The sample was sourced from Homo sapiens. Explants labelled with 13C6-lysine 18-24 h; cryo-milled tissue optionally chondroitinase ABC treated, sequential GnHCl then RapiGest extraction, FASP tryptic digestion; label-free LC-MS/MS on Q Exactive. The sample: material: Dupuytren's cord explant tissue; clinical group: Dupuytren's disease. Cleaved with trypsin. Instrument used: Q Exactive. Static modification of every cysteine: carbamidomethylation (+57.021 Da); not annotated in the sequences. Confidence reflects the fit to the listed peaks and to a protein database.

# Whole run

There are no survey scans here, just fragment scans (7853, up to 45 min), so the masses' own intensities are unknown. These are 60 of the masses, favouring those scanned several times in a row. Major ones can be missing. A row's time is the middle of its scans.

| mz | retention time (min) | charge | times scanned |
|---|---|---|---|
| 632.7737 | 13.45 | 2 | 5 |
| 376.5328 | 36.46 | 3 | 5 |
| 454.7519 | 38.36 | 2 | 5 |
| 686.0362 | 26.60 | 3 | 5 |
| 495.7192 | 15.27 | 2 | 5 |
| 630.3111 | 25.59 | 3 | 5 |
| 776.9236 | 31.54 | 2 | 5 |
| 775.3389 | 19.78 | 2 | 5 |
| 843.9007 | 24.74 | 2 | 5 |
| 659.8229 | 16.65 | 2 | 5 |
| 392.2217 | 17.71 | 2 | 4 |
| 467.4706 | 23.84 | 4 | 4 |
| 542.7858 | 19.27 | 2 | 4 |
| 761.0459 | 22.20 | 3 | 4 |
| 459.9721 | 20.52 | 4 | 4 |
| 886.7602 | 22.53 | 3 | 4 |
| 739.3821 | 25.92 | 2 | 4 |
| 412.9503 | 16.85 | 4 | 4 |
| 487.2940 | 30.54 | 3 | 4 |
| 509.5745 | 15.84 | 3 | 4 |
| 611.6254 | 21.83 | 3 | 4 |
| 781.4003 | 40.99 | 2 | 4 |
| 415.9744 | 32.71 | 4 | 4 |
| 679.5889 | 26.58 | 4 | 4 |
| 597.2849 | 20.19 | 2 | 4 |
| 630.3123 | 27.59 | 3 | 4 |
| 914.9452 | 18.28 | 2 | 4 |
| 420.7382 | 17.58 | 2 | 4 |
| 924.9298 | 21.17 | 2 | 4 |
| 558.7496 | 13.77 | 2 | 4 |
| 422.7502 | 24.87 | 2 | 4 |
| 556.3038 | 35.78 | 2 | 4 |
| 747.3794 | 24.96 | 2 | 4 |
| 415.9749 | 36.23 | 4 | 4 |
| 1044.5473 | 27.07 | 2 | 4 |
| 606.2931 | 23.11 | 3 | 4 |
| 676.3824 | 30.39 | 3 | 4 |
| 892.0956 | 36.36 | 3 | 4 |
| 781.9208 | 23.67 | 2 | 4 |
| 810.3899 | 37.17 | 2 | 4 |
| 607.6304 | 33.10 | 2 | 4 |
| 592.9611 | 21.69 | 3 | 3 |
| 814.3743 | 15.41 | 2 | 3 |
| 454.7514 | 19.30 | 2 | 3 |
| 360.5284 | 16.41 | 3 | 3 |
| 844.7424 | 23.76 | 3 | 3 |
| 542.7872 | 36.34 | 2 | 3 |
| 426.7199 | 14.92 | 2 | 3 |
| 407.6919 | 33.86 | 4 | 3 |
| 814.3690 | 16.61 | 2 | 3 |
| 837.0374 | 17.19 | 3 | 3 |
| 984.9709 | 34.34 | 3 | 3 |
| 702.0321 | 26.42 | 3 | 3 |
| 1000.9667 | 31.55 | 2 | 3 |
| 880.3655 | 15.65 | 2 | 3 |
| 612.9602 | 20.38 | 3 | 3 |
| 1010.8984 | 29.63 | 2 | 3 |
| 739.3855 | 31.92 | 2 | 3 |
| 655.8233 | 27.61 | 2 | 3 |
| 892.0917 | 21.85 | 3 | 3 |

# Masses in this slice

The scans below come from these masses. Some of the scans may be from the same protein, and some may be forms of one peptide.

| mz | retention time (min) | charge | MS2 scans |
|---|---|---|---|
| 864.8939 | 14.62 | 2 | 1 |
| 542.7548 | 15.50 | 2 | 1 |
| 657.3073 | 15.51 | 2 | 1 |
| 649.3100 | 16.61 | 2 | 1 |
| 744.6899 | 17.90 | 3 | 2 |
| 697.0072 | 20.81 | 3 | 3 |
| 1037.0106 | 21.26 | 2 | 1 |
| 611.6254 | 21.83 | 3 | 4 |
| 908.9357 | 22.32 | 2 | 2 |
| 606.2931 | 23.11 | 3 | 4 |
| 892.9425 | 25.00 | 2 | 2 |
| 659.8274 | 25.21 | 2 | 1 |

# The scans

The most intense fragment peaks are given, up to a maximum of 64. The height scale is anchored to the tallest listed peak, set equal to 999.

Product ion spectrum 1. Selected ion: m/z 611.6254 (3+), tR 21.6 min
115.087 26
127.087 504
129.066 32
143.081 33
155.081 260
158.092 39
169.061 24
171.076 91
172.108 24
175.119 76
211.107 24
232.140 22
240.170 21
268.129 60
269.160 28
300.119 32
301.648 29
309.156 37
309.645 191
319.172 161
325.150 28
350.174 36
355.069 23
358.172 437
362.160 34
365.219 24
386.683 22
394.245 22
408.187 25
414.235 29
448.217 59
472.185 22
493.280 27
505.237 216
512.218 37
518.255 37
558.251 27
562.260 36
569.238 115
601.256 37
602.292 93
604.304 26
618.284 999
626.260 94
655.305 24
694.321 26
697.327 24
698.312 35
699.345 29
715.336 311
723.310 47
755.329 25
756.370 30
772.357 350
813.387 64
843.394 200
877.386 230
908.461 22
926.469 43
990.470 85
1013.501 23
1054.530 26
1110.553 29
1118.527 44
Peak assignments:
127.087  a2
129.066  int(AG)
143.081  int(P(ox)G-CO)
155.081  b2
158.092  y1-NH3
171.076  int(P(ox)G)
175.119  y1
211.107  int(PP(ox))
232.140  y2
268.129  b3
300.119  int(P(ox)GE)
309.156  int(GPPG)
309.645  y6 2+
319.172  y3
325.150  b4
358.172  y7 2+
365.219  int(PPGL)
386.683  y8 2+
448.217  y4
472.185  int(P(ox)GPM(ox)G)
493.280  int(PPGLAG)
505.237  y5
512.218  int(PP(ox)GPM(ox))
562.260  b7-CH4SO
569.238  b6
601.256  y6-NH3
604.304  y13 2+
618.284  y6
626.260  b7
697.327  y7-H2O
698.312  y7-NH3
715.336  y7
723.310  b8
755.329  y8-NH3
756.370  b9-CH4SO
772.357  y8
813.387  b10-CH4SO
843.394  y9
877.386  b10
926.469  b11-CH4SO
990.470  b11
1013.501  y11
1054.530  b13-CH4SO
1110.553  y12
1118.527  b13
Peptide call: GPP(ox)GPM(ox)GPPGLAGPP(ox)GESGR (prob. 40%) / GPP(ox)GP(ox)MGPPGLAGPP(ox)GESGR (prob. 30%) / anything else (prob. 30%)
Protein: Collagen alpha-1(I) chain (COL1A1, P02452), if the peptide is right

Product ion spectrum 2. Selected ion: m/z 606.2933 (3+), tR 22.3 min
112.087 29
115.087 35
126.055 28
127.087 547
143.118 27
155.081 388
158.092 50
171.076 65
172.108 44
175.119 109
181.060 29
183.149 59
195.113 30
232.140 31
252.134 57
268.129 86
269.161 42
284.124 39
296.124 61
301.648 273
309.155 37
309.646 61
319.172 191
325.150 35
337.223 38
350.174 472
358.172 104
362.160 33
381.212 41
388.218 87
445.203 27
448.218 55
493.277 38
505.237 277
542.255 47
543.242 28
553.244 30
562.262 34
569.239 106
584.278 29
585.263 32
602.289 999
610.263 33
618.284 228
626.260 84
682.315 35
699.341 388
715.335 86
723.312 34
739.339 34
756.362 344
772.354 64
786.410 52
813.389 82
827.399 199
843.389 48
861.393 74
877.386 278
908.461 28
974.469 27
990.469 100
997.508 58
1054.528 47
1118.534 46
Peak assignments:
112.087  Imm-R-NH3
127.087  a2
155.081  b2
158.092  y1-NH3
171.076  int(P(ox)G)
175.119  y1
195.113  int(PP)
232.140  y2
252.134  int(GPP)
268.129  b3
284.124  int(PGE)
301.648  y6 2+
309.155  int(GPPG)
319.172  y3
325.150  b4
350.174  y7 2+
448.218  y4
493.277  int(PPGLAG)
505.237  y5
553.244  int(PM(ox)GPPG)
562.262  b7-CH4SO
569.239  b6
584.278  y6-H2O
585.263  y6-NH3
602.289  y6
626.260  b7
682.315  y7-NH3
699.341  y7
723.312  b8
739.339  y8-NH3
756.362  y8
813.389  b10-CH4SO
827.399  y9
877.386  b10
990.469  b11
997.508  y11
1054.528  b13-CH4SO
1118.534  b13
Peptide call: GPP(ox)GPM(ox)GPPGLAGPPGESGR (prob. 20%) / GPP(ox)GP(ox)MGPPGLAGPPGESGR (prob. 20%) / GPP(ox)GPMGP(ox)PGLAGPPGESGR (prob. 10%) / GPP(ox)GPMGPP(ox)GLAGPPGESGR (prob. 10%) / anything else (prob. 40%)
Protein: Collagen alpha-1(I) chain (COL1A1, P02452), if the peptide is right

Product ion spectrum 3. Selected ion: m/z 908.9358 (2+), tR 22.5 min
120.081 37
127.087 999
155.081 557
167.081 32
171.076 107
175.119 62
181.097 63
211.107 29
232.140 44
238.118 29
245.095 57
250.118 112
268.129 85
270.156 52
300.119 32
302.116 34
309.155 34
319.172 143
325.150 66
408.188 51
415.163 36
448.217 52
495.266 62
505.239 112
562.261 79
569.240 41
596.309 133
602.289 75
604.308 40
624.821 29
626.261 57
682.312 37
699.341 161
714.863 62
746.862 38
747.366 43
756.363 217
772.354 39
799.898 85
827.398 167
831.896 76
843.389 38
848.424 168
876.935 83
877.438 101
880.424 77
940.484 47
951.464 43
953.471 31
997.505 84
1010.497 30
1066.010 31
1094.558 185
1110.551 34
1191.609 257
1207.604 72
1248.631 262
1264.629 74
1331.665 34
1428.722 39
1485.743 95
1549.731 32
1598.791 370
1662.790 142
Peak assignments:
127.087  a2
155.081  b2
171.076  int(P(ox)G)
175.119  y1
211.107  int(PP(ox))
232.140  y2
245.095  int(PM(ox))
250.118  b3-H2O
268.129  b3
302.116  int(GPM(ox))
309.155  int(GPPG)
319.172  y3
325.150  b4
415.163  int(P(ox)GPM(ox))
448.217  y4
505.239  y5
562.261  b7-CH4SO
569.240  b6
596.309  y13 2+
602.289  y6
624.821  y14 2+
626.261  b7
682.312  y7-NH3
699.341  y7
714.863  y16-CH4SO 2+
746.862  y16 2+
747.366  y16 2+ M+1
756.363  y8
799.898  y18-CH4SO 2+
827.398  y9
831.896  y18 2+
848.424  y19-CH4SO 2+
876.935  prec-CH4SO 2+
877.438  prec-CH4SO 2+ M+1
880.424  y19 2+
940.484  y10
997.505  y11
1094.558  y12
1191.609  y13
1248.631  y14
1331.665  y15-CH4SO
1428.722  y16-CH4SO
1485.743  y17-CH4SO
1549.731  y17
1598.791  y18-CH4SO
1662.790  y18
Peptide call: GPP(ox)GPM(ox)GPPGLAGPPGESGR (prob. 65%) / GPP(ox)GP(ox)MGPPGLAGPPGESGR (prob. 25%)
Protein: Collagen alpha-1(I) chain (COL1A1, P02452)

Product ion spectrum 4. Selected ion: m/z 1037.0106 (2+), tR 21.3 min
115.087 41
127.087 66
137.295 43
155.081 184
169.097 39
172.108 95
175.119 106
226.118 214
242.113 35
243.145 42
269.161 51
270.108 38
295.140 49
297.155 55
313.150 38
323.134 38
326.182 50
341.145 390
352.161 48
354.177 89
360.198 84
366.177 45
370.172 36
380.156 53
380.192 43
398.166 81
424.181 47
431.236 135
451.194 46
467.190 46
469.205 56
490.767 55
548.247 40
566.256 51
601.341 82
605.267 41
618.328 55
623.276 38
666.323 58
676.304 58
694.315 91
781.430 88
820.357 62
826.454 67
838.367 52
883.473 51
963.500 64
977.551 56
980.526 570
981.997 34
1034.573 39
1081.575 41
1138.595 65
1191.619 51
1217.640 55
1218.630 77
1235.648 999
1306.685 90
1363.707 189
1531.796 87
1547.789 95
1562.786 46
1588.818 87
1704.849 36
Peak assignments:
127.087  int(PG-CO)
155.081  int(PG)
169.097  int(PA)
175.119  y1
226.118  int(PQ)
242.113  b3
270.108  int(DGP)
297.155  int(PAGA)
313.150  int(SPGA)
341.145  int(PGAD)
352.161  b5-H2O
360.198  y3
370.172  b5
380.192  int(PGPQ)
398.166  int(PGADG)
431.236  y4
467.190  b6-H2O
601.341  y6
618.328  y13 2+
820.357  b11-H2O
826.454  y8
838.367  b11
883.473  y9
963.500  y10-NH3
980.526  y10
1081.575  y11
1138.595  y12
1217.640  y13-H2O
1218.630  y13-NH3
1235.648  y13
1306.685  y14
1363.707  y15
1531.796  y17
1588.818  y18
Peptide call: GSPGADGPAGAPGTPGPQGIAGQR (prob. 98%)
Protein: Collagen alpha-1(I) chain (COL1A1, P02452)

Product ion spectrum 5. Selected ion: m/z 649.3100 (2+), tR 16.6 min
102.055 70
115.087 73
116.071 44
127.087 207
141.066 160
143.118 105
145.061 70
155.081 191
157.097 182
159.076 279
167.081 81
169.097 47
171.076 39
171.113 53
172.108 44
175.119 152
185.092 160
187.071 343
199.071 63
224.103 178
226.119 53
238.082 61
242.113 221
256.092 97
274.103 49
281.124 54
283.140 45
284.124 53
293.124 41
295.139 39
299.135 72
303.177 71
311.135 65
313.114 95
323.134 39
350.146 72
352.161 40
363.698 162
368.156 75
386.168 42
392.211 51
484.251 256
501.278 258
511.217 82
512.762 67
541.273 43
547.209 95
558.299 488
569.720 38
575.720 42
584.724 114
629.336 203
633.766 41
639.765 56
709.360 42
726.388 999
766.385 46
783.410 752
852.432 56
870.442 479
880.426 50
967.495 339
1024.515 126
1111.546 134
Peak assignments:
102.055  Imm-E
127.087  int(GP-CO)
145.061  int(SG)
155.081  int(GP)
157.097  int(PS-CO)
159.076  a2
167.081  int(PS-H2O)
169.097  int(PA)
175.119  y1
185.092  int(PS)
187.071  b2
224.103  int(SGP-H2O)
226.119  int(GPA)
242.113  int(SGP)
256.092  b3-H2O
274.103  b3
283.140  int(GPAG)
299.135  int(GPSG)
303.177  y3
313.114  b4-H2O
363.698  y8 2+
392.211  y9 2+
484.251  y11 2+
501.278  y5
512.762  y12 2+
541.273  y6-NH3
558.299  y6
629.336  y7
709.360  y8-NH3
726.388  y8
766.385  y9-NH3
783.410  y9
852.432  y10-H2O
870.442  y10
967.495  y11
1024.515  y12
1111.546  y13
Peptide call: GESGPSGPAGPTGAR (prob. 99%)
Protein: Collagen alpha-1(I) chain (COL1A1, P02452)

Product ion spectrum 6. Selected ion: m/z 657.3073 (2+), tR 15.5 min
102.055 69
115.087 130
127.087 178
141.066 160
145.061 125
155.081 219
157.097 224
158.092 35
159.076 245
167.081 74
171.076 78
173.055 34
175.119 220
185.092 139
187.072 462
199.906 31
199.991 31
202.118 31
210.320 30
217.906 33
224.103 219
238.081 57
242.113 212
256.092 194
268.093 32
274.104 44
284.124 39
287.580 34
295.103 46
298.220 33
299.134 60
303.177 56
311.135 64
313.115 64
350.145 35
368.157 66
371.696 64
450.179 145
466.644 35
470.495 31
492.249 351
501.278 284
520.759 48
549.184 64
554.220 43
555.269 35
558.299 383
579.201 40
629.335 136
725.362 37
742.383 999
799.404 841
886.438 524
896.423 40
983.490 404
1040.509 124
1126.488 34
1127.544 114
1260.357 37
Relative to scan 5, the neutral mass is about 15.99 Da heavier. Recurring here: scan 5's b2, b3, y1, y3, y5, y6 and y7. Moved by the same mass, divided by the ion's charge: that scan's y8 to 742.383, y8 2+ to 371.696, y9 to 799.404, y10 to 886.438, y11 to 983.490.
Peak assignments:
102.055  Imm-E
127.087  int(GP-CO)
145.061  int(SG)
155.081  int(GP)
157.097  int(PS-CO)
158.092  y1-NH3
159.076  a2
167.081  int(PS-H2O)
171.076  int(GP(ox))
175.119  y1
185.092  int(PS)
187.072  b2
224.103  int(SGP-H2O)
242.113  int(SGP)
256.092  b3-H2O
274.104  b3
299.134  int(GPSG)
303.177  y3
313.115  b4-H2O
371.696  y8 2+
492.249  y11 2+
501.278  y5
520.759  y12 2+
554.220  b7-H2O
555.269  y13-H2O 2+
558.299  y6
629.335  y7
725.362  y8-NH3
742.383  y8
799.404  y9
886.438  y10
983.490  y11
1040.509  y12
1127.544  y13
Peptide call: GESGPSGP(ox)AGPTGAR (prob. 90%)
Protein: Collagen alpha-1(I) chain (COL1A1, P02452)

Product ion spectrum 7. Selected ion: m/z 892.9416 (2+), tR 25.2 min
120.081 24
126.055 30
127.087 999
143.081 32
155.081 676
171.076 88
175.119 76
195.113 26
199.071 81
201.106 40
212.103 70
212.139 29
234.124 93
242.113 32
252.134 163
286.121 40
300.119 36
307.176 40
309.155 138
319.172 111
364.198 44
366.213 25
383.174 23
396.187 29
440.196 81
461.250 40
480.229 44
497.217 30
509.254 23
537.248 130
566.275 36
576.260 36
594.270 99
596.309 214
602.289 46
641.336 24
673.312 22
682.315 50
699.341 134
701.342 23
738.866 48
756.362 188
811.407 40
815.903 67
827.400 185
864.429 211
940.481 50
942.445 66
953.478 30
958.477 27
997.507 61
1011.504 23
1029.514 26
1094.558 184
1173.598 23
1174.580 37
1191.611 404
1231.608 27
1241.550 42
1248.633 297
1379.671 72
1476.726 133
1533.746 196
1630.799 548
Peak assignments:
127.087  a2
155.081  b2
175.119  y1
195.113  int(PP)
234.124  b3-H2O
252.134  b3
286.121  int(GPM)
309.155  b4
319.172  y3
383.174  int(PGPM)
440.196  int(PGPMG)
480.229  int(PPGPM)
509.254  a6
537.248  b6
566.275  a7
576.260  b7-H2O
594.270  b7
596.309  y13 2+
602.289  y6
673.312  b8-H2O
682.315  y7-NH3
699.341  y7
738.866  y16 2+
756.362  y8
815.903  y18 2+
827.400  y9
864.429  y19 2+
940.481  y10
958.477  b11
997.507  y11
1011.504  b12-H2O
1029.514  b12
1094.558  y12
1173.598  y13-H2O
1174.580  y13-NH3
1191.611  y13
1231.608  y14-NH3
1248.633  y14
1379.671  y15
1476.726  y16
1533.746  y17
1630.799  y18
Peptide call: GPPGPMGPPGLAGPPGESGR (prob. 99%)
Protein: Collagen alpha-1(I) chain (COL1A1, P02452)

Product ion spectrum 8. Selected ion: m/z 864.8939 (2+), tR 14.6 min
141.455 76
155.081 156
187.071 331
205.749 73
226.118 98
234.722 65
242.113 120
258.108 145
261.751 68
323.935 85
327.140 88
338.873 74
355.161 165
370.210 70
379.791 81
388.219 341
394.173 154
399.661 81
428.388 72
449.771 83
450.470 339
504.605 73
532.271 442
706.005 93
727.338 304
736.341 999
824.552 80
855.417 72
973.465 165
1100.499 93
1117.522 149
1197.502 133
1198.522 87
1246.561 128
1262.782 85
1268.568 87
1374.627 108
Peak assignments:
155.081  int(PG)
187.071  b2
226.118  int(GAP)
242.113  int(P(ox)GA)
258.108  b3
355.161  b4
370.210  y4-H2O
388.219  y4
394.173  b5-H2O
532.271  y6
727.338  y16-H2O 2+
736.341  y16 2+
973.465  y10
1100.499  y12-NH3
1117.522  y12
1197.502  b13
1246.561  y13
1374.627  y15
Peptide call: EGAPGAEGSP(ox)GRDGSP(ox)GAK (prob. 35%) / anything else (prob. 65%)
Protein: Collagen alpha-1(I) chain (COL1A1, P02452), if the peptide is right

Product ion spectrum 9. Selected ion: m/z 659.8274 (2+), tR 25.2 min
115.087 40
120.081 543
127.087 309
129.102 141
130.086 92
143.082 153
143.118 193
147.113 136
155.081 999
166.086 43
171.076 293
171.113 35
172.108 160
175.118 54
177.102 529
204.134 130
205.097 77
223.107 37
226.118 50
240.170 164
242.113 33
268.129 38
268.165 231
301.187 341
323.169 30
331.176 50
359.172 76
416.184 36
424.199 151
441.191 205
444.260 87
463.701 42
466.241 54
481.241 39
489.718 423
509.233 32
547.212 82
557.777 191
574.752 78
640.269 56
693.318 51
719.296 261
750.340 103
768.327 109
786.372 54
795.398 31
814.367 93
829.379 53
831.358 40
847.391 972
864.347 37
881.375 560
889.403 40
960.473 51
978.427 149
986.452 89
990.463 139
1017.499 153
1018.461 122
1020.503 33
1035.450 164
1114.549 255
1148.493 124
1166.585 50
Peak assignments:
120.081  Imm-F
129.102  y1-H2O
130.086  y1-NH3
147.113  y1
177.102  a2
204.134  y2
205.097  b2
242.113  int(GPS)
268.165  int(PGL)
301.187  y3
331.176  a4
359.172  b4
424.199  y9 2+
509.233  y5
547.212  int(PGPSGE(na))
557.777  y12 2+
693.318  y7
750.340  y8
829.379  y9-H2O
847.391  y9
960.473  y10
990.463  a11
1017.499  y11
1018.461  b11
1114.549  y12
Peptide call: GFPGLPGPSGEPGK, carrying a sodium ion in place of a proton (+21.982 Da) at an undetermined site (prob. 90%)
Protein: Collagen alpha-1(I) chain (COL1A1, P02452) (or a close relative)

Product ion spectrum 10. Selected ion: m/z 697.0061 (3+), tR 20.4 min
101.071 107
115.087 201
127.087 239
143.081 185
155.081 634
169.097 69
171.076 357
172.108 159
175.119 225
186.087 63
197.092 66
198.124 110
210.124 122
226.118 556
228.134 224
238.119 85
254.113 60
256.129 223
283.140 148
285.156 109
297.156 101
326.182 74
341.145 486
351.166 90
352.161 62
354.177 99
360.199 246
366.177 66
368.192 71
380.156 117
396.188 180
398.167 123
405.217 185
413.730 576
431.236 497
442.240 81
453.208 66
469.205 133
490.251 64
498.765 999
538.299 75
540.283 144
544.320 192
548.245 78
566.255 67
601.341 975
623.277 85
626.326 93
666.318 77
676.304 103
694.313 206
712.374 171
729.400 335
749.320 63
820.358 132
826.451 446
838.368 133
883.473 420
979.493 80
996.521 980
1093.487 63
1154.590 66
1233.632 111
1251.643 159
Peak assignments:
101.071  Imm-Q
127.087  int(PG-CO)
143.081  int(P(ox)G-CO)
155.081  int(PG)
169.097  int(PA)
171.076  int(P(ox)G)
175.119  y1
186.087  int(QG)
198.124  int(PQ-CO)
226.118  int(PQ)
238.119  int(PGT-H2O)
256.129  int(PGT)
283.140  int(GPQ)
297.156  int(PAGA)
341.145  int(PGAD)
352.161  b5-H2O
360.199  y3
396.188  int(P(ox)GPQ)
398.167  int(PGADG)
405.217  y8-NH3 2+
413.730  y8 2+
431.236  y4
442.240  y9 2+
453.208  int(P(ox)GPQG)
490.251  y10-NH3 2+
498.765  y10 2+
540.283  y11-H2O 2+
544.320  y5
601.341  y6
626.326  y13 2+
712.374  y7-NH3
729.400  y7
749.320  b10-H2O
820.358  b11-H2O
826.451  y8
838.368  b11
883.473  y9
979.493  y10-NH3
996.521  y10
1093.487  b14
1154.590  y12
1233.632  y13-H2O
1251.643  y13
Peptide call: GSPGADGPAGAPGTP(ox)GPQGIAGQR (prob. 40%) / anything else (prob. 60%)
Protein: Collagen alpha-1(I) chain (COL1A1, P02452), if the peptide is right

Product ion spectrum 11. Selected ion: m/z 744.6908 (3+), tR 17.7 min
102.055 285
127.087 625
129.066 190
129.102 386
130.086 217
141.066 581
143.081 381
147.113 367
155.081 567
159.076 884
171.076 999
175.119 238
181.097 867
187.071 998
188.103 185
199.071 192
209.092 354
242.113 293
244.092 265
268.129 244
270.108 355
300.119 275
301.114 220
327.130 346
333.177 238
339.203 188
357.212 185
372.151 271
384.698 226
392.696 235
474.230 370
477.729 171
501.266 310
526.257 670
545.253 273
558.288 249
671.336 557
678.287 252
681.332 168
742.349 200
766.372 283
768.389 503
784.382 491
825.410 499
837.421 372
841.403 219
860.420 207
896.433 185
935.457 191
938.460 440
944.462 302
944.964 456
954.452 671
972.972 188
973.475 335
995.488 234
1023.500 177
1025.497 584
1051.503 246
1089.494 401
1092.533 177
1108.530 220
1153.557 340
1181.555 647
Peak assignments:
102.055  Imm-E
127.087  int(GP-CO)
129.066  int(AG)
129.102  y1-H2O
130.086  y1-NH3
143.081  int(P(ox)G-CO)
147.113  y1
155.081  int(GP)
159.076  a2
171.076  int(P(ox)G)
187.071  b2
268.129  int(GPP(ox))
270.108  b3-H2O
300.119  int(P(ox)GE)
327.130  b4-H2O
333.177  y3
392.696  y8 2+
477.729  y10 2+
501.266  y5
526.257  y11 2+
558.288  y6
671.336  y7
766.372  y8-H2O
784.382  y8
841.403  y9
860.420  y18 2+
935.457  y20-H2O 2+
944.462  y20 2+
944.964  y20 2+ M+1
954.452  y10
972.972  y21 2+
973.475  y21 2+ M+1
1023.500  y22 2+
1051.503  y11
1108.530  y12
1153.557  a13
1181.555  b13
Peptide call: GETGPAGRP(ox)GEVGPP(ox)GP(ox)P(ox)GPAGEK (prob. 35%) / anything else (prob. 65%)
Protein: Collagen alpha-1(I) chain (COL1A1, P02452), if the peptide is right

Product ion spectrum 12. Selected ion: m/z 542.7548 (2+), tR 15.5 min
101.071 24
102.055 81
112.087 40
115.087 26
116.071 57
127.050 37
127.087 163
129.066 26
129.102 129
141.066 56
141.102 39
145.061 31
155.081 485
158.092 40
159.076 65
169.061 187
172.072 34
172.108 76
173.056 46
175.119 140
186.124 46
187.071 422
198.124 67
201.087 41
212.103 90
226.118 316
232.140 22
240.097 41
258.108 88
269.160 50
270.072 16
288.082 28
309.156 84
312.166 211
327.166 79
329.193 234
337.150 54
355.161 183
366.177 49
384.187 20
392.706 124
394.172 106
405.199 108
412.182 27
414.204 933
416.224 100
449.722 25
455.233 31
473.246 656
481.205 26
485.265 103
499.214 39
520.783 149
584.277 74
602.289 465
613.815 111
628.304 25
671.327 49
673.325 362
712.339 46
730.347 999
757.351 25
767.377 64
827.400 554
Peak assignments:
101.071  int(GA-CO)
102.055  a1
112.087  Imm-R-NH3
127.050  int(GS-H2O)
127.087  int(PG-CO)
129.066  int(GA)
145.061  int(GS)
155.081  int(PG)
158.092  y1-NH3
159.076  a2
169.061  b2-H2O
175.119  y1
187.071  b2
201.087  int(AE)
226.118  int(GAP)
232.140  y2
240.097  b3-H2O
258.108  b3
312.166  y3-NH3
327.166  a4
329.193  y3
337.150  b4-H2O
355.161  b4
384.187  a5
394.172  b5-H2O
405.199  y9-H2O 2+
412.182  b5
414.204  y9 2+
416.224  y4
449.722  y10 2+
455.233  y5-H2O
473.246  y5
499.214  int(PGAEGS)
584.277  y6-H2O
602.289  y6
673.325  y7
712.339  y8-H2O
730.347  y8
827.400  y9
Peptide call: EGAPGAEGSPGR (prob. 99%)
Protein: Collagen alpha-1(I) chain (COL1A1, P02452)

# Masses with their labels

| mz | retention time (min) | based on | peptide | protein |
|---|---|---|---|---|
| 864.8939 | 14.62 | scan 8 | EGAPGAEGSP(ox)GRDGSP(ox)GAK (only a guess) | COL1A1, if the peptide is right |
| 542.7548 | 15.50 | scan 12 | EGAPGAEGSPGR | COL1A1 |
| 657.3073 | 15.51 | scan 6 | GESGPSGP(ox)AGPTGAR | COL1A1 |
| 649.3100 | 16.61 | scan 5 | GESGPSGPAGPTGAR | COL1A1 |
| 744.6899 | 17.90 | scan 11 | GETGPAGRP(ox)GEVGPP(ox)GP(ox)P(ox)GPAGEK (only a guess) | COL1A1, if the peptide is right |
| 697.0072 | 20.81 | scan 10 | GSPGADGPAGAPGTP(ox)GPQGIAGQR (only a guess) | COL1A1, if the peptide is right |
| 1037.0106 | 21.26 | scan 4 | GSPGADGPAGAPGTPGPQGIAGQR | COL1A1 |
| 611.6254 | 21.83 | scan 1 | GPP(ox)GPM(ox)GPPGLAGPP(ox)GESGR (only a guess) | COL1A1, if the peptide is right |
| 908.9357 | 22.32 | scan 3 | GPP(ox)GPM(ox)GPPGLAGPPGESGR (site uncertain) | COL1A1 |
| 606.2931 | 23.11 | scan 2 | GPP(ox)GPM(ox)GPPGLAGPPGESGR (only a guess) | COL1A1, if the peptide is right |
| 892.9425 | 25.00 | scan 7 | GPPGPMGPPGLAGPPGESGR | COL1A1 |
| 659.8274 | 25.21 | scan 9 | GFPGLPGPSGEPGK and a sodium ion in place of a proton (+21.982 Da), position not fixed by the fragments | COL1A1 (or a close relative) |

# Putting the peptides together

- Scans 3, 4, 5, 6, 7, 9 and 12: 5 peptides of Collagen alpha-1(I) chain (COL1A1, P02452). These scans cover residues 782-796, 935-958, 971-984 and 995-1026 of its 1464 residues. 1 of the peptides could also come from a close relative. Scans 1, 2, 8, 10 and 11 may belong here too.